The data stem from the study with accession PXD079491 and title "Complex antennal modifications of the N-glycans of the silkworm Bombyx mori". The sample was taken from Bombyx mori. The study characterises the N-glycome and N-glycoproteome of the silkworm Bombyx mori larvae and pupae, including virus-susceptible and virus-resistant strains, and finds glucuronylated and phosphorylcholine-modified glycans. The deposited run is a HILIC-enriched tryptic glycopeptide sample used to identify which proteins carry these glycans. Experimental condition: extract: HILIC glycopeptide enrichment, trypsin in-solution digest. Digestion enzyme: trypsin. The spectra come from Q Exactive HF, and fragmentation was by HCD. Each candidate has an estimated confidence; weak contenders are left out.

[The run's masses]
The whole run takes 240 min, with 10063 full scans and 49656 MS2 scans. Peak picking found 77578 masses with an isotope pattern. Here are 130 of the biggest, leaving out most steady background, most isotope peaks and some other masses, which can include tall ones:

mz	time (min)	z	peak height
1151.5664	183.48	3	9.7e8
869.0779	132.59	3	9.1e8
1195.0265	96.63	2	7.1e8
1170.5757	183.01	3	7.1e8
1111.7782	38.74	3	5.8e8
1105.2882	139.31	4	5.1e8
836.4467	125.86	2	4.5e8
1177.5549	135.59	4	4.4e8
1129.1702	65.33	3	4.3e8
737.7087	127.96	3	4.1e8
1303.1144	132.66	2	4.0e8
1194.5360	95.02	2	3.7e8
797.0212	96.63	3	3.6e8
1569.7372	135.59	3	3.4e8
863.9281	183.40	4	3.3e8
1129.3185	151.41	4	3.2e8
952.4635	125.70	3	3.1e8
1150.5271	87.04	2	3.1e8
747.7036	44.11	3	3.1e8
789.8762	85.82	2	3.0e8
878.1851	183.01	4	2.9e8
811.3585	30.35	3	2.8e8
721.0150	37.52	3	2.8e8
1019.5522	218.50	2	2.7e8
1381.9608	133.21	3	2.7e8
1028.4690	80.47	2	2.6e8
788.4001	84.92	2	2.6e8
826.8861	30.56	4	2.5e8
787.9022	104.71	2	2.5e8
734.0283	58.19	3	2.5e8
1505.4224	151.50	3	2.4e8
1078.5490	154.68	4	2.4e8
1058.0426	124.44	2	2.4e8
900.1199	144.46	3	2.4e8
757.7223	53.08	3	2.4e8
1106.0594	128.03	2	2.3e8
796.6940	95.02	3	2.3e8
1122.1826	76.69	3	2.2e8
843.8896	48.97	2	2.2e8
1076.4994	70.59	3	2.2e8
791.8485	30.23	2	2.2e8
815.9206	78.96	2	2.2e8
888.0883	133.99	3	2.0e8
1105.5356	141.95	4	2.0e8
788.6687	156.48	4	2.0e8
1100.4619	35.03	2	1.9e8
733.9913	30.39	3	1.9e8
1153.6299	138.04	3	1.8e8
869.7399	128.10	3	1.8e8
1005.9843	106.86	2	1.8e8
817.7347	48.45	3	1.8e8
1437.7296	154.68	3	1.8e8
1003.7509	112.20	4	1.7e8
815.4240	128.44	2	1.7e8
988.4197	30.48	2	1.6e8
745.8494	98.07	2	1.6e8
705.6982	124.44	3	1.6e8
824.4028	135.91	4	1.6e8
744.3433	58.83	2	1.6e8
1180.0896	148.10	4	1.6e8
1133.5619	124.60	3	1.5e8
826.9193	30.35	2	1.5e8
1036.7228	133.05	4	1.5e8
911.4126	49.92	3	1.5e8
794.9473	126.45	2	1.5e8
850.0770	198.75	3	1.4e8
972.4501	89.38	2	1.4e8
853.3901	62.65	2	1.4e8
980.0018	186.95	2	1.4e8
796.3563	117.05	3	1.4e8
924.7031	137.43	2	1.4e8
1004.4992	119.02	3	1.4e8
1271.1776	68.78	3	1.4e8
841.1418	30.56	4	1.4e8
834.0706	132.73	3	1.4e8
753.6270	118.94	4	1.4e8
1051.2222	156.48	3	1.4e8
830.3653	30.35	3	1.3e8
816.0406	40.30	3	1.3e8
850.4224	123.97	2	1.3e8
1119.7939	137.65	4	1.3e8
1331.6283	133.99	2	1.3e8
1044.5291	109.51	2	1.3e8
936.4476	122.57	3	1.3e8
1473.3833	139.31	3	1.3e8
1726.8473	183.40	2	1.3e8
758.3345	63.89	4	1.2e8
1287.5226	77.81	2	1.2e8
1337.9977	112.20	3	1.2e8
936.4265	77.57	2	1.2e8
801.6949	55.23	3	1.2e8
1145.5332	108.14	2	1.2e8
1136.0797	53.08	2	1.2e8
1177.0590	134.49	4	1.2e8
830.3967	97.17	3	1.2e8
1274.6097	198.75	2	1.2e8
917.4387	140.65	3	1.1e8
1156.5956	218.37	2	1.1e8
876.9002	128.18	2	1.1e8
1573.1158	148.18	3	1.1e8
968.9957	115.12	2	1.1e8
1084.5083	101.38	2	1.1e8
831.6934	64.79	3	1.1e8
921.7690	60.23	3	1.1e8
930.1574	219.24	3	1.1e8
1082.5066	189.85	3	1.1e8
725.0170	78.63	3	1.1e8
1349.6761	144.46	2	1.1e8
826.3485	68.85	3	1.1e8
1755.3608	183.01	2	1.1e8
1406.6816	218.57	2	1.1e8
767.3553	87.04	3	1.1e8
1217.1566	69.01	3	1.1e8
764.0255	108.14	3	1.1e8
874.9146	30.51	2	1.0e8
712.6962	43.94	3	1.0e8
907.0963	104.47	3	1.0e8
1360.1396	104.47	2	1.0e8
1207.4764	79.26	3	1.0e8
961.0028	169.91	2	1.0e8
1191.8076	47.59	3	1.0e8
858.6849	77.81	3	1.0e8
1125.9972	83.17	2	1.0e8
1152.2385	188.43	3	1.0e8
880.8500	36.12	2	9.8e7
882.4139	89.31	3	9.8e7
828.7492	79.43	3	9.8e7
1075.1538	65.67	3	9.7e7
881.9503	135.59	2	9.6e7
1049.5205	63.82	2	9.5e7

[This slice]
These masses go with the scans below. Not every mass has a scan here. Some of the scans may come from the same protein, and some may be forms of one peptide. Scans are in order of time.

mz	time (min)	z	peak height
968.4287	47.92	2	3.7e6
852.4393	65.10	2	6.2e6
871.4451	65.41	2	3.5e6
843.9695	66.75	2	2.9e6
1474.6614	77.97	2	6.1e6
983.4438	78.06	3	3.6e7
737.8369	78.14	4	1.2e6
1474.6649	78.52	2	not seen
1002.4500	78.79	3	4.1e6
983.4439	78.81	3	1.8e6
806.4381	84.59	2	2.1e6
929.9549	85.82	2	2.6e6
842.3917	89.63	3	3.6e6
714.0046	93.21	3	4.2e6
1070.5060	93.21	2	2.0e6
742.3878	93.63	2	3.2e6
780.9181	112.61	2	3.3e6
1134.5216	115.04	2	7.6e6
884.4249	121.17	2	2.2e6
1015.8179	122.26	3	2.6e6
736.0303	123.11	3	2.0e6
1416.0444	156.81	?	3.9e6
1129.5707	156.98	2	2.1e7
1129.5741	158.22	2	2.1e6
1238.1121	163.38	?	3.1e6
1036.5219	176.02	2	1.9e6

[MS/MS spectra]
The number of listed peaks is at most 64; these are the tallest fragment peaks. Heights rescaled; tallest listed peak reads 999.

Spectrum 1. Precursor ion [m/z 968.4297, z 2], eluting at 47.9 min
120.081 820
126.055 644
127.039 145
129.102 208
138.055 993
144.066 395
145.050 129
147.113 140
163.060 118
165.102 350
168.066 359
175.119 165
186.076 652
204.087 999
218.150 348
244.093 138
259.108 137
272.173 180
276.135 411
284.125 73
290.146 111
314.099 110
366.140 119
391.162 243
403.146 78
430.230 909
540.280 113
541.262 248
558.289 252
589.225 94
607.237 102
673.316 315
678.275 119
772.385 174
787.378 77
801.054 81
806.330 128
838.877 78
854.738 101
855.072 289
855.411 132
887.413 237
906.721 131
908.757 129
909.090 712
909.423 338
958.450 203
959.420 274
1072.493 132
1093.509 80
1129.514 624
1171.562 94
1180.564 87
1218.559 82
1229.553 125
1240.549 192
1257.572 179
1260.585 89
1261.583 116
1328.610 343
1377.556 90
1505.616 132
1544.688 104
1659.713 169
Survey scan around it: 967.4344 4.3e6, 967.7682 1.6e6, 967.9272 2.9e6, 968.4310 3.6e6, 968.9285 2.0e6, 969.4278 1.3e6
Fragment assignments: y1 at 147.11 | y2 at 218.15 | y4 at 430.23 | y5 at 558.29 | y6 at 673.32 | y7 at 772.39 | y8 at 887.41 | y9 at 958.45 | y10 at 1072.49 | y11 at 1129.51 | y12 at 1257.57 | y13 at 1328.61 | y15 at 1544.69 | y16 at 1659.71 | b2 at 276.14 | b3 at 391.16 | b5 at 607.24 | b6 at 678.28 | b7 at 806.33 | b13 at 1377.56 | b14 at 1505.62 | y1-H2O at 129.10 | y5-H2O at 540.28 | y5-NH3 at 541.26 | y12-NH3 at 1240.55 | b2-NH3 at 259.11 | b5-H2O at 589.23 | int QD at 244.09 | int PDA at 284.13 | int DSEA at 403.15 | immonium F at 120.08
Assignment: FQDSEAQGNADVDQPDAK selected as M+1, 99%

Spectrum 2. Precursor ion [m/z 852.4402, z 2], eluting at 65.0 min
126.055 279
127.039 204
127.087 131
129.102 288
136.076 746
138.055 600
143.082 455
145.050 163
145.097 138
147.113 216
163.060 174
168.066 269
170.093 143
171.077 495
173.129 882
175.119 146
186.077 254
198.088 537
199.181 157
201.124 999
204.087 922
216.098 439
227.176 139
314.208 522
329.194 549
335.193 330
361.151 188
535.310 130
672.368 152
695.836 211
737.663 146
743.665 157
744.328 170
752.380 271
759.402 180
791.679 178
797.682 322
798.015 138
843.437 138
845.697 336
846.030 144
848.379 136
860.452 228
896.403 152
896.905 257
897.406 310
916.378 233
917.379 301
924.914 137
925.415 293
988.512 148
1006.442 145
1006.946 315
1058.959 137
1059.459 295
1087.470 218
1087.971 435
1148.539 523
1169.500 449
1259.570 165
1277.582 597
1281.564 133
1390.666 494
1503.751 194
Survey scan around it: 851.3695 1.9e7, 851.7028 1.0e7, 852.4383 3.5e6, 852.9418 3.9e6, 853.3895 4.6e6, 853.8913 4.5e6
Fragment assignments: y1 at 147.11 | y3 at 335.19 | y5 at 535.31 | y6 at 672.37 | y7 at 759.40 | y8 at 860.45 | y9 at 988.51 | y10 at 1148.54 | y11 at 1277.58 | y12 at 1390.67 | y12++ at 695.84 | y13 at 1503.75 | y13++ at 752.38 | b2 at 201.12 | b3 at 314.21 | y1-H2O at 129.10 | y11-H2O at 1259.57 | a2 at 173.13 | p-H2O++ at 843.44
Assignment: TVILEC(+57.02)QTSHTVSTK, 99%

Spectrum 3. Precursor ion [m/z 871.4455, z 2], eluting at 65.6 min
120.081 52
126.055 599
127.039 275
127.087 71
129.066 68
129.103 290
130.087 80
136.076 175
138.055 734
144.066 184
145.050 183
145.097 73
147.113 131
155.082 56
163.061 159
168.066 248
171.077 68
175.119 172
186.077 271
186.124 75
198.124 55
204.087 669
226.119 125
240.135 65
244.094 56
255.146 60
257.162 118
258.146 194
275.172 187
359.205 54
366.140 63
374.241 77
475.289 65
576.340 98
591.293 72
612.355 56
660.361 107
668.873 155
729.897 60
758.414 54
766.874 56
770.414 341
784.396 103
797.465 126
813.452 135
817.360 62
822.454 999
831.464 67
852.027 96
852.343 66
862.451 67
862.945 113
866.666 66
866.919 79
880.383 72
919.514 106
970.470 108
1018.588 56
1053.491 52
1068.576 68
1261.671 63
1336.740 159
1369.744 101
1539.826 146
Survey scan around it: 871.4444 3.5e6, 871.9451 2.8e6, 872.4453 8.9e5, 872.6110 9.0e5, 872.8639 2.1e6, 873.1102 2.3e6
Fragment assignments: y1 at 147.11 | y2 at 275.17 | y3 at 374.24 | y4 at 475.29 | y5 at 576.34 | y8 at 919.51 | y9 at 1018.59 | y11 at 1261.67 | b2 at 186.12 | y1-H2O at 129.10 | y1-NH3 at 130.09 | y2-H2O at 257.16 | y2-NH3 at 258.15 | y13-H3PO4++ at 729.90 | y14-H3PO4++ at 758.41 | b3-H3PO4 at 255.15 | b10-H3PO4 at 1068.58 | b13-H3PO4 at 1369.74 | p-H3PO4++ at 822.45
Assignment: KGS(+79.97)KNEVTEITTVQK, 99%

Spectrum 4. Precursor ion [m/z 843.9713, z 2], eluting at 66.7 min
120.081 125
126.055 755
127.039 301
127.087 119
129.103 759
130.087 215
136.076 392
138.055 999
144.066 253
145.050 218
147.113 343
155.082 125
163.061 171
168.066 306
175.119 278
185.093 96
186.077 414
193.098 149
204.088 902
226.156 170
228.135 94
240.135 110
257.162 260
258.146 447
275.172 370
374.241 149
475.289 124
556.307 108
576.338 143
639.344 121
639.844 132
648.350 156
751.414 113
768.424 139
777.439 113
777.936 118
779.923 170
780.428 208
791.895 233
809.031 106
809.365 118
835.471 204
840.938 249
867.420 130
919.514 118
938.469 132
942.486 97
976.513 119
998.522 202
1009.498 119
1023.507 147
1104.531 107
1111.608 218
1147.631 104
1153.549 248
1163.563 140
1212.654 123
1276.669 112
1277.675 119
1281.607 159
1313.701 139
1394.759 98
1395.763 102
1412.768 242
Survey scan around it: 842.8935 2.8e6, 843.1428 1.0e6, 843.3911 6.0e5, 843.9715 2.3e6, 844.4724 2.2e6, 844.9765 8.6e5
Fragment assignments: y1 at 147.11 | y2 at 275.17 | y3 at 374.24 | y4 at 475.29 | y5 at 576.34 | y8 at 919.51 | y10 at 1147.63 | y11 at 1276.67 | y13++ at 751.41 | y14++ at 779.92 | b7 at 768.42 | b9 at 998.52 | b10 at 1111.61 | b10++ at 556.31 | b11 at 1212.65 | b12 at 1313.70 | b13 at 1412.77 | y1-H2O at 129.10 | y1-NH3 at 130.09 | y2-H2O at 257.16 | y2-NH3 at 258.15 | b12-H2O++ at 648.35 | b13-H2O at 1394.76 | y14++ 13C at 780.43 | y11 13C at 1277.68 | b13-H2O 13C at 1395.76
Assignment: KGPKEEVTEITTVQK, 99%

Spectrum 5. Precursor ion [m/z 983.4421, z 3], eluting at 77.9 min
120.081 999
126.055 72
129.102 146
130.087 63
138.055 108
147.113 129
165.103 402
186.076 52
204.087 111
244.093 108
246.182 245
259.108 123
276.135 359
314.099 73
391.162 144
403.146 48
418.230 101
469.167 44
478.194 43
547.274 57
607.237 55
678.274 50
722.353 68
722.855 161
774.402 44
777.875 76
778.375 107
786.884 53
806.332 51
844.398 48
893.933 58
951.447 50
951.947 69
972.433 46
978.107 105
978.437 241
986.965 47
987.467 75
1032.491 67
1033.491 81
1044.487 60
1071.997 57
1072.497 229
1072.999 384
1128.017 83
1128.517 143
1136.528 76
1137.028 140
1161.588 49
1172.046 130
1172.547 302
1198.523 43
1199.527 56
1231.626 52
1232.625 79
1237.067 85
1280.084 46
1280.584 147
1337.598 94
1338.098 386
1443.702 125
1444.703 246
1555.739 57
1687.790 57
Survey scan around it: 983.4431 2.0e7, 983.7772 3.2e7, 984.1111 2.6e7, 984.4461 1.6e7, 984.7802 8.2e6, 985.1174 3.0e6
Fragment assignments: y1 at 147.11 | y2 at 246.18 | y4 at 418.23 | y5 at 547.27 | y7 at 774.40 | y9 at 1032.49 | y11 at 1231.63 | y13 at 1443.70 | y13++ at 722.35 | y20++ at 1072.00 | b2 at 276.14 | b3 at 391.16 | b4 at 478.19 | b5 at 607.24 | b6 at 678.27 | b7 at 806.33 | y1-H2O at 129.10 | y1-NH3 at 130.09 | y14-NH3++ at 777.88 | b2-NH3 at 259.11 | int DSEA at 403.15 | immonium F at 120.08 | y14-NH3++ 13C at 778.38 | y9 13C at 1033.49
Assignment: FQDSEAQGNADVDQPDAKEENLEGDVK, 99%

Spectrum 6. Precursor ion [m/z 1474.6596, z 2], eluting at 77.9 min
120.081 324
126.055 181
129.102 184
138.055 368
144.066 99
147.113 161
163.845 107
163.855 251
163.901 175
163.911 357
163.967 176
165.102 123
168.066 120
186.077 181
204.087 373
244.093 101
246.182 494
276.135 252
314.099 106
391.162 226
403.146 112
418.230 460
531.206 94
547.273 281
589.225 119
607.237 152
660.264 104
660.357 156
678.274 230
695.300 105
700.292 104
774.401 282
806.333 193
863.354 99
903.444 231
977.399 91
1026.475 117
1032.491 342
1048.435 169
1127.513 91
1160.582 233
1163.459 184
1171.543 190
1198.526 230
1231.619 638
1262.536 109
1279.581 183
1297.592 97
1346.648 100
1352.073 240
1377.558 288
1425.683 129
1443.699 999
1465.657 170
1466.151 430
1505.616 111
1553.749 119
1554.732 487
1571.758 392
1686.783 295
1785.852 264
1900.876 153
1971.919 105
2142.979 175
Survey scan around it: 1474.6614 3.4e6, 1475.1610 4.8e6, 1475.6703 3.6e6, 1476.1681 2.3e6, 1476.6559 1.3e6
Same neutral mass as scan 5, at another charge and at about the same time. Recurring here: that scan's y1, y2, y4, y5, y7, y9, y11 and y13.
Fragment assignments: y1 at 147.11 | y2 at 246.18 | y4 at 418.23 | y5 at 547.27 | y6 at 660.36 | y7 at 774.40 | y8 at 903.44 | y9 at 1032.49 | y10 at 1160.58 | y11 at 1231.62 | y12 at 1346.65 | y13 at 1443.70 | y14 at 1571.76 | y15 at 1686.78 | y16 at 1785.85 | y17 at 1900.88 | y18 at 1971.92 | y20 at 2142.98 | y22++ at 1171.54 | y24++ at 1279.58 | b2 at 276.14 | b3 at 391.16 | b5 at 607.24 | b6 at 678.27 | b7 at 806.33 | b8 at 863.35 | b9 at 977.40 | b10 at 1048.44 | b11 at 1163.46 | b12 at 1262.54 | b13 at 1377.56 | b14 at 1505.62 | b25++ at 1352.07 | y1-H2O at 129.10 | y13-H2O at 1425.68 | y14-H2O at 1553.75 | y14-NH3 at 1554.73 | y21-NH3++ at 1127.51 | b5-H2O at 589.23 | b6-H2O at 660.26 | p-H2O++ at 1465.66 | p-NH3++ at 1466.15 | int QD at 244.09 | int DSEA at 403.15 | immonium F at 120.08
Assignment: FQDSEAQGNADVDQPDAKEENLEGDVK, 99%

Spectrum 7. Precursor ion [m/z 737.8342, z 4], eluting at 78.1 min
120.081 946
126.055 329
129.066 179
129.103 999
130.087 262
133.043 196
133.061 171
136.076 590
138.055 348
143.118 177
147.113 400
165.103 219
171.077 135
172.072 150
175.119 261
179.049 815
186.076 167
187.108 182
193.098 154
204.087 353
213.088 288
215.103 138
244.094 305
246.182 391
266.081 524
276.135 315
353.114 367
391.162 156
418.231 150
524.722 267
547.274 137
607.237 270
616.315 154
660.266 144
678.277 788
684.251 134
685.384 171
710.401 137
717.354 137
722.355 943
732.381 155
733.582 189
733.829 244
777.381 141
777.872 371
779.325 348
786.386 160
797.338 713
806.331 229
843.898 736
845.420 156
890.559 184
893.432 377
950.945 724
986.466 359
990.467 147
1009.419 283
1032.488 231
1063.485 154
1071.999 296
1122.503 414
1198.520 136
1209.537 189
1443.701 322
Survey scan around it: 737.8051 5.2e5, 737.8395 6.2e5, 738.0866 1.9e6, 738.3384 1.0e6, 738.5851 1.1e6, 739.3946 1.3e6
The same neutral mass as scan 6, at another charge and at about the same time. Shared peaks include that scan's b6, b7, y1, y2, y4, y5, y9 and y13.
Fragment assignments: y1 at 147.11 | y2 at 246.18 | y4 at 418.23 | y5 at 547.27 | y9 at 1032.49 | y11++ at 616.32 | y13 at 1443.70 | y13++ at 722.36 | y14++ at 786.39 | y15++ at 843.90 | y16++ at 893.43 | y17++ at 950.95 | y18++ at 986.47 | y20++ at 1072.00 | b2 at 276.14 | b3 at 391.16 | b5 at 607.24 | b6 at 678.28 | b7 at 806.33 | y1-H2O at 129.10 | y1-NH3 at 130.09 | y14-H2O++ at 777.38 | y14-NH3++ at 777.87 | y20-NH3++ at 1063.49 | b6-H2O at 660.27 | p-NH3++++ at 733.58 | int GN at 172.07 | int DV-CO at 187.11 | int PD at 213.09 | int DV at 215.10 | int QD at 244.09 | immonium F at 120.08 | p-NH3++++ 13C at 733.83
Assignment: FQDSEAQGNADVDQPDAKEENLEGDVK, 99%

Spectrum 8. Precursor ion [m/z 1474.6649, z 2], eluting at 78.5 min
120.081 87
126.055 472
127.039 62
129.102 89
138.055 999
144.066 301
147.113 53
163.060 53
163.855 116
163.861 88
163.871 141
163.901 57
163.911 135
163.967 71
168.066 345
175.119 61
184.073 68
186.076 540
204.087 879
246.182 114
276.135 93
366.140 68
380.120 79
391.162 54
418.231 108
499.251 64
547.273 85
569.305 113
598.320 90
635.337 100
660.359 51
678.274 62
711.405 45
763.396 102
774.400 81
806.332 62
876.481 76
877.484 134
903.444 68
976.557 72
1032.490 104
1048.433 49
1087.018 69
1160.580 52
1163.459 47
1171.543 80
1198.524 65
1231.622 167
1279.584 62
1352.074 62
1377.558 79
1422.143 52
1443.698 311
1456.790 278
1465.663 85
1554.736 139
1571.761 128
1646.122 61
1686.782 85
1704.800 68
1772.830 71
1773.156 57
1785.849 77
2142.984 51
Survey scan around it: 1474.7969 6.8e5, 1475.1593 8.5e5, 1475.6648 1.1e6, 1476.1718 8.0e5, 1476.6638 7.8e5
Same neutral mass as scan 7, at another charge and at about the same time. The peaks in common include that scan's b6, b7, y1, y2, y4, y5, y9 and y13.
Fragment assignments: y1 at 147.11 | y2 at 246.18 | y4 at 418.23 | y5 at 547.27 | y6 at 660.36 | y7 at 774.40 | y8 at 903.44 | y9 at 1032.49 | y10 at 1160.58 | y11 at 1231.62 | y13 at 1443.70 | y14 at 1571.76 | y15 at 1686.78 | y16 at 1785.85 | y20 at 2142.98 | y22++ at 1171.54 | y24++ at 1279.58 | b2 at 276.14 | b3 at 391.16 | b6 at 678.27 | b7 at 806.33 | b10 at 1048.43 | b11 at 1163.46 | b13 at 1377.56 | b25++ at 1352.07 | y1-H2O at 129.10 | y14-NH3 at 1554.74 | p-H2O++ at 1465.66 | immonium F at 120.08
Assignment: FQDSEAQGNADVDQPDAKEENLEGDVK, 99%

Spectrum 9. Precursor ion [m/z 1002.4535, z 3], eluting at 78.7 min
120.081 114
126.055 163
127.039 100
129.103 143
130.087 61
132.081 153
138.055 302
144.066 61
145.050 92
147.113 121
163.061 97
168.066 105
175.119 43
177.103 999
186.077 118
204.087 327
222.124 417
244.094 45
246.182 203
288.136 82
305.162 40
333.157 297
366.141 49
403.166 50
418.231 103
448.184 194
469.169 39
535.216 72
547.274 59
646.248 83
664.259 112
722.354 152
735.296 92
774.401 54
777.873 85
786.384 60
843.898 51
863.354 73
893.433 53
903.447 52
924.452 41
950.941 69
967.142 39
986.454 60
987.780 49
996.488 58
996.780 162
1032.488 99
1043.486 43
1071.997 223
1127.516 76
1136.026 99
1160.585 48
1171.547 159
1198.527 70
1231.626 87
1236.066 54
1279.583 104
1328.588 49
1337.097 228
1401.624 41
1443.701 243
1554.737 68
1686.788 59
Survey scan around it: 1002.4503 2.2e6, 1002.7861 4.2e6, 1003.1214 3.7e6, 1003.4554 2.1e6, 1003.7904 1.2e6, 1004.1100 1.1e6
Relative to scan 8, the neutral mass is about 57.02 Da heavier. Recurring here: that scan's y8, y9, y10, y11, y13, y15, y22++ and y24++. Shifted by that mass: scan 8's b2 to 333.16, b3 to 448.18, b6 to 735.30, b7 to 863.35.
Fragment assignments: y1 at 147.11 | y2 at 246.18 | y4 at 418.23 | y5 at 547.27 | y7 at 774.40 | y8 at 903.45 | y9 at 1032.49 | y10 at 1160.59 | y11 at 1231.63 | y13 at 1443.70 | y13++ at 722.35 | y14++ at 786.38 | y15 at 1686.79 | y15++ at 843.90 | y16++ at 893.43 | y17++ at 950.94 | y19++ at 1043.49 | y20++ at 1072.00 | y21++ at 1136.03 | y22++ at 1171.55 | y23++ at 1236.07 | y24++ at 1279.58 | y25++ at 1337.10 | b2 at 333.16 | b3 at 448.18 | b4 at 535.22 | b5 at 664.26 | b6 at 735.30 | b7 at 863.35 | y1-H2O at 129.10 | y1-NH3 at 130.09 | y14-NH3 at 1554.74 | y14-NH3++ at 777.87 | y21-NH3++ at 1127.52 | y25-NH3++ at 1328.59 | b5-H2O at 646.25 | a1 at 177.10 | a2 at 305.16 | p-NH3+++ at 996.78 | int QD at 244.09 | immonium F at 120.08
Assignment: (+57.02)-FQDSEAQGNADVDQPDAKEENLEGDVK, 70% or other, 30%

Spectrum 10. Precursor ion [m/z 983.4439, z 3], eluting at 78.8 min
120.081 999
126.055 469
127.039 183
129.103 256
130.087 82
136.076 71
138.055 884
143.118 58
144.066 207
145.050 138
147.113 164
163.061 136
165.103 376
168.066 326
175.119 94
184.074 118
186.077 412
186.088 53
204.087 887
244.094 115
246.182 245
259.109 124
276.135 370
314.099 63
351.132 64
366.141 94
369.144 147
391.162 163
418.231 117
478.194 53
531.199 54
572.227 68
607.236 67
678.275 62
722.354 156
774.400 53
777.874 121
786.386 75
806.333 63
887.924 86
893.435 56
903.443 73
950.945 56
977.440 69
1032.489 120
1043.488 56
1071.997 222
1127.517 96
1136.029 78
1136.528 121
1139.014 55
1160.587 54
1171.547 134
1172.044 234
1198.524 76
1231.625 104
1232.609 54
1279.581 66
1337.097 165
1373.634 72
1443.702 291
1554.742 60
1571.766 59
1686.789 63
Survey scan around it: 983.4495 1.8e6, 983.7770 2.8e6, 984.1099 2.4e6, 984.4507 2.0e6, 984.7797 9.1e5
Same neutral mass as scan 7, in a different charge state. Recurring here: scan 7's y4, y9, y13, y13++, y14++, y16++, y17++ and y20++.
Fragment assignments: y1 at 147.11 | y2 at 246.18 | y4 at 418.23 | y7 at 774.40 | y8 at 903.44 | y9 at 1032.49 | y10 at 1160.59 | y11 at 1231.63 | y13 at 1443.70 | y13++ at 722.35 | y14 at 1571.77 | y14++ at 786.39 | y15 at 1686.79 | y16++ at 893.44 | y17++ at 950.95 | y19++ at 1043.49 | y20++ at 1072.00 | y21++ at 1136.03 | y22++ at 1171.55 | y24++ at 1279.58 | y25++ at 1337.10 | b2 at 276.14 | b3 at 391.16 | b4 at 478.19 | b5 at 607.24 | b6 at 678.28 | b7 at 806.33 | y1-H2O at 129.10 | y1-NH3 at 130.09 | y14-NH3 at 1554.74 | y14-NH3++ at 777.87 | y21-NH3++ at 1127.52 | b2-NH3 at 259.11 | p-H2O+++ at 977.44 | int QG at 186.09 | int QD at 244.09 | immonium F at 120.08 | y21++ 13C at 1136.53 | y22++ 13C at 1172.04
Assignment: FQDSEAQGNADVDQPDAKEENLEGDVK, 99%

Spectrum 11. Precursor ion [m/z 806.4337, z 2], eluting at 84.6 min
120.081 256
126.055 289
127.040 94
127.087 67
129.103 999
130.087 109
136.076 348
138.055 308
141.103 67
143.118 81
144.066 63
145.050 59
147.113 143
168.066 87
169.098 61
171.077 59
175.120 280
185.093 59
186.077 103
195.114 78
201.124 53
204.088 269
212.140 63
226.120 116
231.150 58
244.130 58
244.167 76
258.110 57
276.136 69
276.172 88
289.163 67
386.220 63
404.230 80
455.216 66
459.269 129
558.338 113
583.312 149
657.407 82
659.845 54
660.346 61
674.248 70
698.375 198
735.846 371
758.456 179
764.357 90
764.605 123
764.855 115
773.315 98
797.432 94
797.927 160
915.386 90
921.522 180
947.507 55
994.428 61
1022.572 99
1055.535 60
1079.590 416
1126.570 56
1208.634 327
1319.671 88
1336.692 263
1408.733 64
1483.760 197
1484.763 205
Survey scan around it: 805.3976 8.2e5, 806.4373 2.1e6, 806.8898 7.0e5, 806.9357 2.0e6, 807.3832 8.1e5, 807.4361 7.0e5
Fragment assignments: y1 at 175.12 | y2 at 289.16 | y4 at 459.27 | y5 at 558.34 | y6 at 657.41 | y7 at 758.46 | y8 at 921.52 | y9 at 1022.57 | y10 at 1079.59 | y11 at 1208.63 | y12 at 1336.69 | y13 at 1483.76 | b2 at 276.17 | b3 at 404.23 | y12-NH3 at 1319.67 | y12-H2O++ at 659.85 | b3-H2O at 386.22 | p-H2O++ at 797.43 | int TV at 201.12 | int QE at 258.11 | int FQ at 276.14 | immonium F at 120.08 | immonium Y at 136.08 | y12-H2O++ 13C at 660.35 | p-H2O++ 13C at 797.93 | y13 13C at 1484.76
Assignment: KFQEGTYTVVAVNR, 99%

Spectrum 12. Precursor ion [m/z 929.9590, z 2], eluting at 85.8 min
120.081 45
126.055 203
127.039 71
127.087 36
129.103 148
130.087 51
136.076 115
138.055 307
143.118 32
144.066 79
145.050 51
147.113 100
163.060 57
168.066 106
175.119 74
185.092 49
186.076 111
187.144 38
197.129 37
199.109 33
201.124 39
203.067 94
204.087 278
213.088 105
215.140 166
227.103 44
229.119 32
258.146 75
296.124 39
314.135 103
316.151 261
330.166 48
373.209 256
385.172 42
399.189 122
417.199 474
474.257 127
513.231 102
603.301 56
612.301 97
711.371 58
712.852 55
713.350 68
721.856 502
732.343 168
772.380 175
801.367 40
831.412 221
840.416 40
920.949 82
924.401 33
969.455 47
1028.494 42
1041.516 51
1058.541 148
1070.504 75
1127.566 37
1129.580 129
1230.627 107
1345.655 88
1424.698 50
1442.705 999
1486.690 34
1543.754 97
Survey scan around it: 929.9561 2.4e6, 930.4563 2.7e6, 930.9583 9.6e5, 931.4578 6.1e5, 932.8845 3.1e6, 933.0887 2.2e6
Fragment assignments: y1 at 147.11 | y3 at 373.21 | y4 at 474.26 | y5 at 603.30 | y6 at 732.34 | y7 at 831.41 | y9 at 1058.54 | y10 at 1129.58 | y11 at 1230.63 | y12 at 1345.66 | y13 at 1442.71 | y13++ at 721.86 | y14 at 1543.75 | y14++ at 772.38 | b2 at 203.07 | b3 at 316.15 | b4 at 417.20 | b8 at 801.37 | b10 at 1028.49 | b11 at 1127.57 | b14 at 1486.69 | y1-H2O at 129.10 | y1-NH3 at 130.09 | y2-H2O at 258.15 | y9-NH3 at 1041.52 | y13-H2O at 1424.70 | y13-H2O++ at 712.85 | b4-H2O at 399.19 | p-H2O++ at 920.95 | int PD-CO at 185.09 | int IT-CO at 187.14 | int IT-H2O at 197.13 | int TP at 199.11 | int DI-CO at 201.12 | int PD at 213.09 | int IT at 215.14 | int PE at 227.10 | int DI at 229.12 | int TPD-H2O at 296.12 | int TPD at 314.14 | int DIT at 330.17 | int PDTA at 385.17 | int PDTAQ at 513.23 | int PDTAQV at 612.30 | y13-H2O++ 13C at 713.35
Assignment: SDITPDTAQVVEETPEK, 99%

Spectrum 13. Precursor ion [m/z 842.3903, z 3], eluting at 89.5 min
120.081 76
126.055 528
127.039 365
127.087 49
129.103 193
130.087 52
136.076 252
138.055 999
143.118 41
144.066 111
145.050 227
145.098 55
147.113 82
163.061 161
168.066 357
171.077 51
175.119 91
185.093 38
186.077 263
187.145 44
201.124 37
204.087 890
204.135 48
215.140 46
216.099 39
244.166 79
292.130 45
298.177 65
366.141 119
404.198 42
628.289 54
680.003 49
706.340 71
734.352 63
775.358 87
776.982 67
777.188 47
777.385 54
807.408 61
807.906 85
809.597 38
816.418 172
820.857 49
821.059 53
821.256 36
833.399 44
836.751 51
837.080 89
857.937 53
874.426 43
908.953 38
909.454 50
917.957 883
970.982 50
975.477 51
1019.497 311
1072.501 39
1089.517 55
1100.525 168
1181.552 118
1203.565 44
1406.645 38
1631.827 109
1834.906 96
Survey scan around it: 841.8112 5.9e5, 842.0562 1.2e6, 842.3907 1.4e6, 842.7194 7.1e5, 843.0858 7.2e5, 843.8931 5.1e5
Fragment assignments: y1 at 147.11 | y2 at 244.17 | y3 at 404.20 | y5 at 628.29 | y6 at 775.36 | y7 at 874.43 | y8 at 975.48 | y9 at 1089.52 | y10 at 1203.57 | b2 at 215.14 | y1-H2O at 129.10 | y1-NH3 at 130.09 | y9-NH3 at 1072.50 | b3-H2O at 298.18 | b13-H2O++ at 734.35 | a2 at 187.15 | HexNAc fragment oxonium at 138.06 | HexNAc fragment oxonium at 144.07 | HexNAc-2H2O oxonium at 168.07 | HexNAc-H2O oxonium at 186.08 | HexNAc oxonium at 204.09 | HexHexNAc oxonium at 366.14 | Y2+++ at 680.00 | Y0++ at 816.42 | Y1++ at 917.96 | Y2++ at 1019.50 | Y3++ at 1100.53 | Y4++ at 1181.55 | Y0 at 1631.83 | Y1 at 1834.91 | int TV at 201.12 | int NT at 216.10 | immonium F at 120.08
Assignment: LTTIN(+892.32)NTVFSHC(+57.02)PK selected as M+1, 90%

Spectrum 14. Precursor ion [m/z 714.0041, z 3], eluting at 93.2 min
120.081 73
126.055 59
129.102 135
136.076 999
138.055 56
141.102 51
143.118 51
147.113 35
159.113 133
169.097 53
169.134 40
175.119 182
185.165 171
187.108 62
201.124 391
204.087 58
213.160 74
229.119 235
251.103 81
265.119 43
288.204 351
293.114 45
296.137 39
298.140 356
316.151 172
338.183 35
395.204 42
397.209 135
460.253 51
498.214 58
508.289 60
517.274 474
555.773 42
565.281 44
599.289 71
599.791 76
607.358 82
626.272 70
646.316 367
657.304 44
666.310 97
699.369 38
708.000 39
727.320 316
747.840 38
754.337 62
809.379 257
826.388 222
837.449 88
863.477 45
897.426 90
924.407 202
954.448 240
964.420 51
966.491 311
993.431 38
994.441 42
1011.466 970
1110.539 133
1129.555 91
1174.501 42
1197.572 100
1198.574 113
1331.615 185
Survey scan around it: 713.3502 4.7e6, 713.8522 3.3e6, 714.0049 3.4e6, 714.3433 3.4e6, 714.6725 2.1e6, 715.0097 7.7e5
Fragment assignments: y1 at 175.12 | y2 at 288.20 | y4 at 460.25 | y5 at 517.27 | y6 at 646.32 | y7 at 809.38 | y8 at 924.41 | y10 at 1174.50 | y17++ at 964.42 | b2 at 213.16 | b5 at 508.29 | b6 at 607.36 | b8 at 837.45 | b9 at 966.49 | b10 at 1129.56 | b10++ at 565.28 | b12 at 1331.62 | b12++ at 666.31 | b13++ at 747.84 | y9-H2O at 993.43 | b11-H2O at 1198.57 | b11-H2O++ at 599.79 | b12-H2O++ at 657.30 | a2 at 185.17 | p-H2O+++ at 708.00 | int VT at 201.12 | int YS at 251.10 | int EY-CO at 265.12 | int EY at 293.11 | int TGH at 296.14 | int VTGH at 395.20 | immonium Y at 136.08 | y9-H2O 13C at 994.44
Assignment: LVTGHVTEEYSDYEGGDLR, 99%
Another precursor seems to contribute: DLSVGGAVTQC(+57.02)YR [z=2] - b2 at 229.12 | b3 at 316.15 | y2 at 338.18 | y3 at 498.21 | y4 at 626.27 | b8 at 699.37 | y5 at 727.32 | y6 at 826.39 | y7 at 897.43 | y8 at 954.45 | y9 at 1011.47 | y10 at 1110.54 | y11 at 1197.57

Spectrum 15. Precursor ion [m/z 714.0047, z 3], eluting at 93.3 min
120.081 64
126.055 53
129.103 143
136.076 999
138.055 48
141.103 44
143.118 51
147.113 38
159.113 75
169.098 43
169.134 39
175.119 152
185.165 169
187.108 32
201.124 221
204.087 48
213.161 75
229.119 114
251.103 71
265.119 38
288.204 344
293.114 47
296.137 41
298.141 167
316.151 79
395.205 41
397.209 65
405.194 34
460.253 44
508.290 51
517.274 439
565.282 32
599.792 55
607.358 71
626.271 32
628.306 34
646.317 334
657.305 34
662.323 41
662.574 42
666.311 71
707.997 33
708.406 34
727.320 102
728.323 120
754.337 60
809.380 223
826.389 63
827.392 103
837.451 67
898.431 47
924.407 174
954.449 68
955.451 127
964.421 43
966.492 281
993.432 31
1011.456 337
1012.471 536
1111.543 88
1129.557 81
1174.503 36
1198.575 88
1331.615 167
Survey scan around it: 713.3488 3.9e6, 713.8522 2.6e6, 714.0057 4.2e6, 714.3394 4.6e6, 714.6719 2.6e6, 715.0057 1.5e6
The same precursor as scan 14 and at about the same time. Shared peaks include scan 14's y2, y4, y5, y6, y7, y8, y10 and y17++.
Fragment assignments: y1 at 175.12 | y2 at 288.20 | y4 at 460.25 | y5 at 517.27 | y6 at 646.32 | y7 at 809.38 | y7++ at 405.19 | y8 at 924.41 | y10 at 1174.50 | y17++ at 964.42 | b2 at 213.16 | b5 at 508.29 | b6 at 607.36 | b7 at 708.41 | b8 at 837.45 | b9 at 966.49 | b10 at 1129.56 | b10++ at 565.28 | b12 at 1331.62 | b12++ at 666.31 | y6-H2O at 628.31 | y9-H2O at 993.43 | b10-H2O at 1111.54 | b11-H2O at 1198.58 | b11-H2O++ at 599.79 | b12-H2O++ at 657.31 | a2 at 185.17 | p-H2O+++ at 708.00 | int VT at 201.12 | int YS at 251.10 | int EY-CO at 265.12 | int EY at 293.11 | int TGH at 296.14 | int VTGH at 395.21 | immonium Y at 136.08
Assignment: LVTGHVTEEYSDYEGGDLR, 99%
Another precursor seems to contribute: DLSVGGAVTQC(+57.02)YR [z=2] - b2 at 229.12 | b3 at 316.15 | y4 at 626.27 | y5 at 727.32 | y6 at 826.39 | y8 at 954.45

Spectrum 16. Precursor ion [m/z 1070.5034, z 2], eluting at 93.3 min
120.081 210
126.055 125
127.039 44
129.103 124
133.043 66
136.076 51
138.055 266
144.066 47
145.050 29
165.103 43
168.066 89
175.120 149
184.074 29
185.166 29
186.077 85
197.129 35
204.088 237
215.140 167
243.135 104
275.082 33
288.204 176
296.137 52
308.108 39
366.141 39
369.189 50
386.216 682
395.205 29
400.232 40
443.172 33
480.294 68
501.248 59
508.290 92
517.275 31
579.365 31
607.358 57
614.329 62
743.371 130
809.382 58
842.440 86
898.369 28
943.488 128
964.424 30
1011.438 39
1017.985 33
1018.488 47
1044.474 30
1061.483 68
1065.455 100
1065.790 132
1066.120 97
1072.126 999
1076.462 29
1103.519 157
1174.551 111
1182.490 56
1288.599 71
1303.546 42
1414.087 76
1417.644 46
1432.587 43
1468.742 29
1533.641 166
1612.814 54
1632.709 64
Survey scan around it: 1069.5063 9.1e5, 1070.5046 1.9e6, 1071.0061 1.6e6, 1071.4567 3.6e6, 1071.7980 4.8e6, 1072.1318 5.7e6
The same neutral mass as scan 15, in a different charge state and at about the same time. The peaks in common include scan 15's b5, b6, y1, y2, y5, y7 and y17++.
Fragment assignments: y1 at 175.12 | y2 at 288.20 | y5 at 517.28 | y7 at 809.38 | y9 at 1011.44 | y11 at 1303.55 | y12 at 1432.59 | y13 at 1533.64 | y14 at 1632.71 | y17++ at 964.42 | b5 at 508.29 | b6 at 607.36 | a2 at 185.17 | a5 at 480.29 | a6 at 579.37 | immonium Y at 136.08
Assignment: LVTGHVTEEYSDYEGGDLR, 99%
Another precursor seems to contribute: ELFC(+57.02)NGKPDC(+57.02)KDESDENAC(+57.02)TVELDPNR [z=3] - b2 at 243.14 | y3 at 386.22 | y5 at 614.33 | y6 at 743.37 | y7 at 842.44 | y8 at 943.49 | b9 at 1061.48 | y9 at 1103.52 | y10 at 1174.55 | y11 at 1288.60 | y12 at 1417.64

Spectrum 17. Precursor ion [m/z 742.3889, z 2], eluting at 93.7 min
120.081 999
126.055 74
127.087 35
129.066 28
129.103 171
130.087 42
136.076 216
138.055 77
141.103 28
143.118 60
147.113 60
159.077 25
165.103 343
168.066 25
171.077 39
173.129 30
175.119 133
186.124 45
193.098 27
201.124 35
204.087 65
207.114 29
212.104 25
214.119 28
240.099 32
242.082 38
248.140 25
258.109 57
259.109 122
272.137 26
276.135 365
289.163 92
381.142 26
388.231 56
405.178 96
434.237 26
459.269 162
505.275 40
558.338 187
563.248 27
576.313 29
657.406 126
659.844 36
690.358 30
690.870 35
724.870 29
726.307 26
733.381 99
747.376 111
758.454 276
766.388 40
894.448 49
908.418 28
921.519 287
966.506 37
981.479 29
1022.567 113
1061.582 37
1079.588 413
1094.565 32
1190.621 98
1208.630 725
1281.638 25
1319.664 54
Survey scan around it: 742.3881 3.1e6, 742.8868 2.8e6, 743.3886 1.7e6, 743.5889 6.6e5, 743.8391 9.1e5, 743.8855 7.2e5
Against scan 11, this peptide measures about 128.09 Da lighter. Shared peaks include scan 11's y4, y5, y6, y7, y8, y9, y10 and y11. Shifted by that mass: that scan's b3 to 276.14 (b2 here).
Fragment assignments: y1 at 175.12 | y2 at 289.16 | y3 at 388.23 | y4 at 459.27 | y5 at 558.34 | y6 at 657.41 | y7 at 758.45 | y8 at 921.52 | y9 at 1022.57 | y10 at 1079.59 | y11 at 1208.63 | b2 at 276.14 | b3 at 405.18 | b5 at 563.25 | b6 at 726.31 | y2-NH3 at 272.14 | y10-H2O at 1061.58 | y11-H2O at 1190.62 | y12-NH3 at 1319.66 | y12-H2O++ at 659.84 | b2-NH3 at 259.11 | b8-H2O at 908.42 | a2 at 248.14 | p-H2O++ at 733.38 | int GT at 159.08 | int TV-CO at 173.13 | int VN-CO at 186.12 | int TV at 201.12 | int VN at 214.12 | int QE-H2O at 240.10 | int QE at 258.11 | immonium F at 120.08 | immonium Y at 136.08
Assignment: FQEGTYTVVAVNR, 99%

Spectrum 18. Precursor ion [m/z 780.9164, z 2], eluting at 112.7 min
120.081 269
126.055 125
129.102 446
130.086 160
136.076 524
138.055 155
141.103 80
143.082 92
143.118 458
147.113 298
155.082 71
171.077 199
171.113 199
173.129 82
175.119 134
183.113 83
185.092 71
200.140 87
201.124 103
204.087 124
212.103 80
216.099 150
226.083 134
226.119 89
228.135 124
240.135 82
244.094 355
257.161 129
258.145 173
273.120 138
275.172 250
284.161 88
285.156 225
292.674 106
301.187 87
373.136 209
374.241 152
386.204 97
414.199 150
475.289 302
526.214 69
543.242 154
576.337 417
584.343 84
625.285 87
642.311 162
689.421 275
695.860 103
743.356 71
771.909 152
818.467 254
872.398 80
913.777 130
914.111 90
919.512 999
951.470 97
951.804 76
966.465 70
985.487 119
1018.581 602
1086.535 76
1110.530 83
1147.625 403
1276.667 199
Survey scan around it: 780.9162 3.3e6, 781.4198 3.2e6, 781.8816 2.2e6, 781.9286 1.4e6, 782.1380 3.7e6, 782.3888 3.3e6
Fragment assignments: y1 at 147.11 | y2 at 275.17 | y3 at 374.24 | y4 at 475.29 | y5 at 576.34 | y6 at 689.42 | y7 at 818.47 | y8 at 919.51 | y9 at 1018.58 | y10 at 1147.63 | y11 at 1276.67 | y12++ at 695.86 | b2 at 171.11 | b3 at 285.16 | b4 at 414.20 | b5 at 543.24 | b6 at 642.31 | b7 at 743.36 | b8 at 872.40 | b9 at 985.49 | b10 at 1086.54 | y1-H2O at 129.10 | y1-NH3 at 130.09 | y2-NH3 at 258.15 | b5-NH3 at 526.21 | b6-NH3 at 625.29 | a2 at 143.12 | a3 at 257.16 | a4 at 386.20 | p-H2O++ at 771.91 | int VT-CO at 173.13 | int VT-H2O at 183.11 | int LN-CO at 200.14 | int VT at 201.12 | int NE-CO at 216.10 | int NE-H2O at 226.08 | int LN at 228.14 | int NE at 244.09 | int NEE at 373.14
Assignment: GLNEEVTEITTVQK, 99%

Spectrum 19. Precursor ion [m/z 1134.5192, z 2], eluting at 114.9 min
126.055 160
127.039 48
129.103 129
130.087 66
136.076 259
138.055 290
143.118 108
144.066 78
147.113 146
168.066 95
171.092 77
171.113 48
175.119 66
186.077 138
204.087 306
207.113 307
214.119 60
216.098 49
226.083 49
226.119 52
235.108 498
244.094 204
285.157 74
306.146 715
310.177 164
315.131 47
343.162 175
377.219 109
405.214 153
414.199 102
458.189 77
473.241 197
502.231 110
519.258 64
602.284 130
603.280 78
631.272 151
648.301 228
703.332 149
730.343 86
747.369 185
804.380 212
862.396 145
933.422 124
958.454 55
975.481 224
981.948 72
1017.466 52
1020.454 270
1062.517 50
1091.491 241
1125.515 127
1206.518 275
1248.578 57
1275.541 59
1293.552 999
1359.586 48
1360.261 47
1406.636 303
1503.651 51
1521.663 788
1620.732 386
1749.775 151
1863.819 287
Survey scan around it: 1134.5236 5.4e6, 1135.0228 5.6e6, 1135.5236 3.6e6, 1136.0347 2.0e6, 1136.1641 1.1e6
Fragment assignments: y1 at 147.11 | y2 at 310.18 | y3 at 473.24 | y4 at 602.28 | y5 at 703.33 | y6 at 804.38 | y7 at 933.42 | y8 at 1020.45 | y9 at 1091.49 | y10 at 1206.52 | y11 at 1293.55 | y12 at 1406.64 | y13 at 1521.66 | y14 at 1620.73 | y15 at 1749.78 | y16 at 1863.82 | y17++ at 981.95 | y18++ at 1017.47 | b2 at 235.11 | b3 at 306.15 | b4 at 405.21 | b5 at 519.26 | b6 at 648.30 | b7 at 747.37 | b8 at 862.40 | b9 at 975.48 | b10 at 1062.52 | b12 at 1248.58 | y1-H2O at 129.10 | y1-NH3 at 130.09 | y11-H2O at 1275.54 | y13-H2O at 1503.65 | b5-NH3 at 502.23 | b6-NH3 at 631.27 | b7-NH3 at 730.34 | b9-NH3 at 958.45 | a2 at 207.11 | a4 at 377.22 | p-H2O++ at 1125.52 | int AV-CO at 143.12 | int AV at 171.11 | int VN at 214.12 | int NE-CO at 216.10 | int NE-H2O at 226.08 | int NE at 244.09 | int AVN at 285.16 | int VNE at 343.16 | int AVNE at 414.20 | int NEVD at 458.19 | immonium Y at 136.08
Assignment: AYAVNEVDISDASETTEYYK, 99%

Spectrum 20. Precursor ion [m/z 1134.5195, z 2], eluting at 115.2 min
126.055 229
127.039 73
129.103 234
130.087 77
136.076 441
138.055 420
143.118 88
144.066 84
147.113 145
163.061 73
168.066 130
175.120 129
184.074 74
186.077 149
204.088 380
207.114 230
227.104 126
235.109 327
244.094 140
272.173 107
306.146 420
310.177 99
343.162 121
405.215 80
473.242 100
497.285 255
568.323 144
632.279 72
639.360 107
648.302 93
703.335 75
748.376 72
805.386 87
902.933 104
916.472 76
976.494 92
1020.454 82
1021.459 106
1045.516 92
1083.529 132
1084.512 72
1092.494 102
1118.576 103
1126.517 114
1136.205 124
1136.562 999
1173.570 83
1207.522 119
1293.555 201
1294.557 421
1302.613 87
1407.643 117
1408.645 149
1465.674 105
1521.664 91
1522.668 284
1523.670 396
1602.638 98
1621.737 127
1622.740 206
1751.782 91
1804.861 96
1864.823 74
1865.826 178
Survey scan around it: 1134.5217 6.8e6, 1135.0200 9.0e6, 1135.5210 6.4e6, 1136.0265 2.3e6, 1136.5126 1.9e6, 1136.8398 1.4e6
The same precursor as scan 19 and at about the same time. The peaks in common include that scan's b6, y1, y2, y3, y5, y8, y11 and y13.
Fragment assignments: y1 at 147.11 | y2 at 310.18 | y3 at 473.24 | y5 at 703.34 | y8 at 1020.45 | y11 at 1293.56 | y13 at 1521.66 | b2 at 235.11 | b3 at 306.15 | b4 at 405.22 | b6 at 648.30 | y1-H2O at 129.10 | y1-NH3 at 130.09 | a2 at 207.11 | int VNE at 343.16 | immonium Y at 136.08
Assignment: AYAVNEVDISDASETTEYYK, 99%

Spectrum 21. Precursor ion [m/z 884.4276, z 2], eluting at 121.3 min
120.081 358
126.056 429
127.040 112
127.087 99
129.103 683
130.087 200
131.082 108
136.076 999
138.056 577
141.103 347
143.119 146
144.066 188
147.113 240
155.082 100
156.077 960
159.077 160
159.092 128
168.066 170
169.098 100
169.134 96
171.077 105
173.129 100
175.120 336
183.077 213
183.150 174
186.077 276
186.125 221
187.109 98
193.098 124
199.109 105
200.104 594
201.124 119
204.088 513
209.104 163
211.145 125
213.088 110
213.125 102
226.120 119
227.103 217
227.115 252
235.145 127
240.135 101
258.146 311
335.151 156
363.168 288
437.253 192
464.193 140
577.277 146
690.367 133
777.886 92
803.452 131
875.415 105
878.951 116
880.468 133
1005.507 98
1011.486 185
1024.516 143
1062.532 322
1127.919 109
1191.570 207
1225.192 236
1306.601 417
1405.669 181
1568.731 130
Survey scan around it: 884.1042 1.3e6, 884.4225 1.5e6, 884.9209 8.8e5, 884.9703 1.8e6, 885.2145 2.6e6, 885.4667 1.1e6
Fragment assignments: y1 at 175.12 | y2 at 335.15 | y3 at 464.19 | y4 at 577.28 | y5 at 690.37 | y6 at 803.45 | y8 at 1005.51 | y9 at 1062.53 | y11 at 1306.60 | y12 at 1405.67 | y13 at 1568.73 | b2 at 200.10 | b3 at 363.17 | b11 at 1191.57 | b2-NH3 at 183.08 | p-H2O++ at 875.42 | immonium Y at 136.08
Assignment: AQYVDEGSDILLEC(+57.02)R, 99%

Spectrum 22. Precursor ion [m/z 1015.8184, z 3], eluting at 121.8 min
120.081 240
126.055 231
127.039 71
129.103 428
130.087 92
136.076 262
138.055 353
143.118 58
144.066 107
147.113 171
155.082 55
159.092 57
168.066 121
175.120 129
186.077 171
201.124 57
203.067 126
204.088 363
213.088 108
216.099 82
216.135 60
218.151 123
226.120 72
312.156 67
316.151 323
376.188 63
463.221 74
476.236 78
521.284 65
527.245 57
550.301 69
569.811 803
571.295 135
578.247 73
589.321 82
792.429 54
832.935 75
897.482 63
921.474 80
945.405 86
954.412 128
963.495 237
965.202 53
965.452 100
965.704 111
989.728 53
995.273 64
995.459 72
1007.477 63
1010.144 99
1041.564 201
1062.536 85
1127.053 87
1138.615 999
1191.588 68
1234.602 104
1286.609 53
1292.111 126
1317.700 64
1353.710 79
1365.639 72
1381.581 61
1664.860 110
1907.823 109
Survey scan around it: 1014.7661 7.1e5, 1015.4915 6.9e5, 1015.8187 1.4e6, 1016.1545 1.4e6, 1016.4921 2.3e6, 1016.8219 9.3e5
Fragment assignments: y1 at 147.11 | y2 at 218.15 | y4 at 476.24 | y5 at 589.32 | y9 at 1041.56 | y9++ at 521.28 | y10 at 1138.62 | y10++ at 569.81 | y12 at 1353.71 | y15 at 1664.86 | y15++ at 832.94 | y19++ at 1062.54 | y20++ at 1127.05 | y22++ at 1234.60 | y23++ at 1292.11 | y24++ at 1365.64 | b2 at 203.07 | b3 at 316.15 | b4 at 463.22 | b5 at 578.25 | b12 at 1381.58 | b17 at 1907.82 | b17++ at 954.41 | y1-H2O at 129.10 | y1-NH3 at 130.09 | y2-NH3 at 201.12 | b17-H2O++ at 945.41 | p-NH3+++ at 1010.14 | int PD at 213.09 | int SQ at 216.10 | int SK at 216.14 | int QP at 226.12 | int PDV at 312.16 | int DLF at 376.19 | int PDVSQ at 527.25 | int PPQNI at 550.30 | immonium F at 120.08
Assignment: SDLFDSQEDESKPDVSQPPQNIIEEAK, 99%

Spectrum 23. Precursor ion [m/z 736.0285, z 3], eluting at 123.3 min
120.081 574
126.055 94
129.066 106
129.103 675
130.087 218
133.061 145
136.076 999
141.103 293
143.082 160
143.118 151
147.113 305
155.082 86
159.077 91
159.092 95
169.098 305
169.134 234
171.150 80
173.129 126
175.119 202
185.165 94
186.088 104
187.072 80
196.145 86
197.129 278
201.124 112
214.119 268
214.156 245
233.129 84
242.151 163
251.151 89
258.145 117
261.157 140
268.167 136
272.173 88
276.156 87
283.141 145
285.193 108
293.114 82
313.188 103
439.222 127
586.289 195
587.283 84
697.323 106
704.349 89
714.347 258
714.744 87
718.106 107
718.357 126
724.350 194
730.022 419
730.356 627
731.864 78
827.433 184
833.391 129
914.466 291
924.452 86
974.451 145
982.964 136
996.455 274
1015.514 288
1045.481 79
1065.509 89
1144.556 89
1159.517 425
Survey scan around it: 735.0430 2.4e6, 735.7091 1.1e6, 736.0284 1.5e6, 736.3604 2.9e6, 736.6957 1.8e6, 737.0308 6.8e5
Fragment assignments: y1 at 147.11 | y2 at 276.16 | y3 at 439.22 | y4 at 586.29 | y5 at 714.35 | y6 at 827.43 | y7 at 914.47 | y8 at 1015.51 | y9 at 1144.56 | y16++ at 982.96 | b2 at 242.15 | y1-H2O at 129.10 | y1-NH3 at 130.09 | y2-H2O at 258.15 | y5-NH3 at 697.32 | b8-NH3 at 974.45 | b9-NH3 at 1045.48 | a2 at 214.16 | p-H2O+++ at 730.02 | p-NH3+++ at 730.36 | int DA-CO at 159.08 | int SI-CO at 173.13 | int DA at 187.07 | int SI at 201.12 | int YE at 293.11 | immonium F at 120.08 | immonium Y at 136.08
Assignment: QLTFKEEDAETSIQFYEK, 99%

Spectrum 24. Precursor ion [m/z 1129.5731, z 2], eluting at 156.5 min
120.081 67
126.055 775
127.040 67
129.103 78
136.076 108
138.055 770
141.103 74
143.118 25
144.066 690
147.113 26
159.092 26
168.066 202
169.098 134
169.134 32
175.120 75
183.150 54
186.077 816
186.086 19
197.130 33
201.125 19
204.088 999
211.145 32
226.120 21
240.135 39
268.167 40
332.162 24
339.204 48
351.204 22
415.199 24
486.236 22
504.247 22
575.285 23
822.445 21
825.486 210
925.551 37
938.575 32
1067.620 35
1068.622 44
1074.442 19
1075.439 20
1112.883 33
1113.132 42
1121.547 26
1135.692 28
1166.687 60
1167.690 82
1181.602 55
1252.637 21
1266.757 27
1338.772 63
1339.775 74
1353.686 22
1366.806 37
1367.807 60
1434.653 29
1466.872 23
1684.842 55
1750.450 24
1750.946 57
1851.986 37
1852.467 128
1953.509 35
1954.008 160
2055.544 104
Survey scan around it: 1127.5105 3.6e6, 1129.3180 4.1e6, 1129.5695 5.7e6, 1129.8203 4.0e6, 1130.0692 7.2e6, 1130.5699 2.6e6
Fragment assignments: y1 at 175.12 | y7 at 825.49 | y8 at 938.58 | y9 at 1067.62 | y10 at 1166.69 | y12 at 1366.81 | b10-H2O at 1074.44 | y9 13C at 1068.62 | b10-H2O 13C at 1075.44 | y10 13C at 1167.69 | y12 13C at 1367.81
Assignment: DESC(+57.02)TAEVTVVELPPEIITR, 90%

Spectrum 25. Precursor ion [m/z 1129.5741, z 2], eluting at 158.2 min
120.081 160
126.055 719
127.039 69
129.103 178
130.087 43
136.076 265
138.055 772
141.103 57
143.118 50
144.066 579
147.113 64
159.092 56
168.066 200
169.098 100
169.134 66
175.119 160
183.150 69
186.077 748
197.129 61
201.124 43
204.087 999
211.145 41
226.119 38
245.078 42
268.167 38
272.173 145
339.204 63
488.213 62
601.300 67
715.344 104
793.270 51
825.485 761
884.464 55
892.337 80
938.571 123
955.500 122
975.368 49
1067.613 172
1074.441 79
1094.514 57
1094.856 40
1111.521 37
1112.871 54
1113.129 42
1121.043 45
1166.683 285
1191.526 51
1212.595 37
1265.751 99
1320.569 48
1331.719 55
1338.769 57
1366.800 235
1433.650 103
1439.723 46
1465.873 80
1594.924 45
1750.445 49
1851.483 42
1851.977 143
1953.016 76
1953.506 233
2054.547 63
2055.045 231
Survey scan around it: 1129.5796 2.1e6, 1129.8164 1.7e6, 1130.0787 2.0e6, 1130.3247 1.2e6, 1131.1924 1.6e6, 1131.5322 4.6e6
The same precursor as scan 24, but 2 min later. The peaks in common include scan 24's y1, y7, y8, y9, y10 and y12.
Fragment assignments: y1 at 175.12 | y7 at 825.49 | y8 at 938.57 | y9 at 1067.61 | y10 at 1166.68 | y11 at 1265.75 | y12 at 1366.80 | y13 at 1465.87 | y14 at 1594.92 | b2 at 245.08 | b7 at 793.27 | b8 at 892.34 | b11 at 1191.53 | b12 at 1320.57 | b13 at 1433.65 | y17-NH3++ at 955.50 | b9-H2O at 975.37 | b10-H2O at 1074.44
Assignment: DESC(+57.02)TAEVTVVELPPEIITR, 99%

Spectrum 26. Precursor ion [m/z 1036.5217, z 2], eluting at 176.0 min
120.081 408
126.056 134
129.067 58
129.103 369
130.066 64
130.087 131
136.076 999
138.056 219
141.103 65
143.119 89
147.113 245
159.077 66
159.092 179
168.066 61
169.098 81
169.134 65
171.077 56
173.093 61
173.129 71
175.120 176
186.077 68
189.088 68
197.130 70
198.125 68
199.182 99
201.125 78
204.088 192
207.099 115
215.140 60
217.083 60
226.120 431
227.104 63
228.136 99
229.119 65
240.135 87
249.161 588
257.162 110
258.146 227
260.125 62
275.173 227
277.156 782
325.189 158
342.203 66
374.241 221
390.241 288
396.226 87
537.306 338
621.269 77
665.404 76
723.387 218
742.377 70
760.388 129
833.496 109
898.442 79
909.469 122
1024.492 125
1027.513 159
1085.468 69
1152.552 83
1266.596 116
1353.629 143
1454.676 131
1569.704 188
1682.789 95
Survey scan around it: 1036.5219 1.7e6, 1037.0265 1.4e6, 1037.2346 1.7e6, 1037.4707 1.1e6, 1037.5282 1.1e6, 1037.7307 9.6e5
Fragment assignments: y1 at 147.11 | y2 at 275.17 | y3 at 374.24 | y4 at 537.31 | y5 at 723.39 | y6 at 909.47 | y7 at 1024.49 | y8 at 1152.55 | y9 at 1266.60 | y10 at 1353.63 | y11 at 1454.68 | y12 at 1569.70 | y13 at 1682.79 | y14++ at 898.44 | b2 at 277.16 | b3 at 390.24 | y1-H2O at 129.10 | y1-NH3 at 130.09 | y2-H2O at 257.16 | y2-NH3 at 258.15 | a2 at 249.16 | p-H2O++ at 1027.51 | int TS-H2O at 171.08 | int TS at 189.09 | int LD-CO at 201.13 | int DT at 217.08 | int VQ at 228.14 | int LD at 229.12 | int ILD at 342.20 | immonium Y at 136.08 | immonium W at 159.09
Assignment: LYILDTSNQDWWYVQK, 99%

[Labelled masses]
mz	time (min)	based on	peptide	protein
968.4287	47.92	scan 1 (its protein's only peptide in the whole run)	FQDSEAQGNADVDQPDAK selected as M+1	Protein DEK (A0A8R2DK12) (rests on one peptide)
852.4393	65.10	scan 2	TVILEC(+57.02)QTSHTVSTK	Bmtitin2
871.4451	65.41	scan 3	KGS(+79.97)KNEVTEITTVQK	Bmtitin2
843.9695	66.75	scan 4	KGPKEEVTEITTVQK	Bmtitin2
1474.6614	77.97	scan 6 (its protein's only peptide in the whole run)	FQDSEAQGNADVDQPDAKEENLEGDVK	Protein DEK (A0A8R2DK12) (rests on one peptide)
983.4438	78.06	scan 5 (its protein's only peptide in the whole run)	FQDSEAQGNADVDQPDAKEENLEGDVK	Protein DEK (A0A8R2DK12) (rests on one peptide)
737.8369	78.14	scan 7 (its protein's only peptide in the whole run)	FQDSEAQGNADVDQPDAKEENLEGDVK	Protein DEK (A0A8R2DK12) (rests on one peptide)
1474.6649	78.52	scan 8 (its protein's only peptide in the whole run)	FQDSEAQGNADVDQPDAKEENLEGDVK	Protein DEK (A0A8R2DK12) (rests on one peptide)
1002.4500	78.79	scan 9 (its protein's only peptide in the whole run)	(+57.02)-FQDSEAQGNADVDQPDAKEENLEGDVK (uncertain)	Protein DEK (A0A8R2DK12), if the peptide is right (rests on one peptide)
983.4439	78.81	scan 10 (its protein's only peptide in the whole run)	FQDSEAQGNADVDQPDAKEENLEGDVK	Protein DEK (A0A8R2DK12) (rests on one peptide)
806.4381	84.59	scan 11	KFQEGTYTVVAVNR	Bmtitin2
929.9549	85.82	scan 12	SDITPDTAQVVEETPEK	Bmtitin2
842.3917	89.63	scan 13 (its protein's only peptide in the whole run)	LTTIN(+892.32)NTVFSHC(+57.02)PK selected as M+1	Uncharacterized protein (A0A8R2LV52) (rests on one peptide)
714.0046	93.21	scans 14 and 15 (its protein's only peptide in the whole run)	LVTGHVTEEYSDYEGGDLR	Sulfatase N-terminal domain-containing protein (A0A8R2LXW0) (rests on one peptide)
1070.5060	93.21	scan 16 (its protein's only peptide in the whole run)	LVTGHVTEEYSDYEGGDLR	Sulfatase N-terminal domain-containing protein (A0A8R2LXW0) (rests on one peptide)
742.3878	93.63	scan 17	FQEGTYTVVAVNR	Bmtitin2
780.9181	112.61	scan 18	GLNEEVTEITTVQK	Bmtitin2
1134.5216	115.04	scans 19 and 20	AYAVNEVDISDASETTEYYK	Bmtitin2
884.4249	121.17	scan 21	AQYVDEGSDILLEC(+57.02)R	Bmtitin2
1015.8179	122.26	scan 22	SDLFDSQEDESKPDVSQPPQNIIEEAK	Bmtitin2
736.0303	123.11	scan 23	QLTFKEEDAETSIQFYEK	Bmtitin2
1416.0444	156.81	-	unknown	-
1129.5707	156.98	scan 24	DESC(+57.02)TAEVTVVELPPEIITR	Bmtitin2
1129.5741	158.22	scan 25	DESC(+57.02)TAEVTVVELPPEIITR	Bmtitin2
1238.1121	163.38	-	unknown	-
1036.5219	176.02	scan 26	LYILDTSNQDWWYVQK	Bmtitin2

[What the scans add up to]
- Scans 1, 5, 6, 7, 8 and 10: 2 peptides of Protein DEK (A0A8R2DK12). These scans cover residues 43-69 of its 638 residues. Scan 9 may belong here too.
- Scans 2, 3, 4, 11, 12, 17, 18, 19, 20, 21, 22, 23, 24, 25 and 26: 13 peptides of Hemolin (Bmtitin2, Q8T101). These scans cover residues 65-78, 217-231, 327-343, 370-384, 1122-1148, 1432-1449, 1671-1686, 1868-1882, 1928-1941, 2171-2185, 2319-2338 and 2679-2698 of its 3354 residues.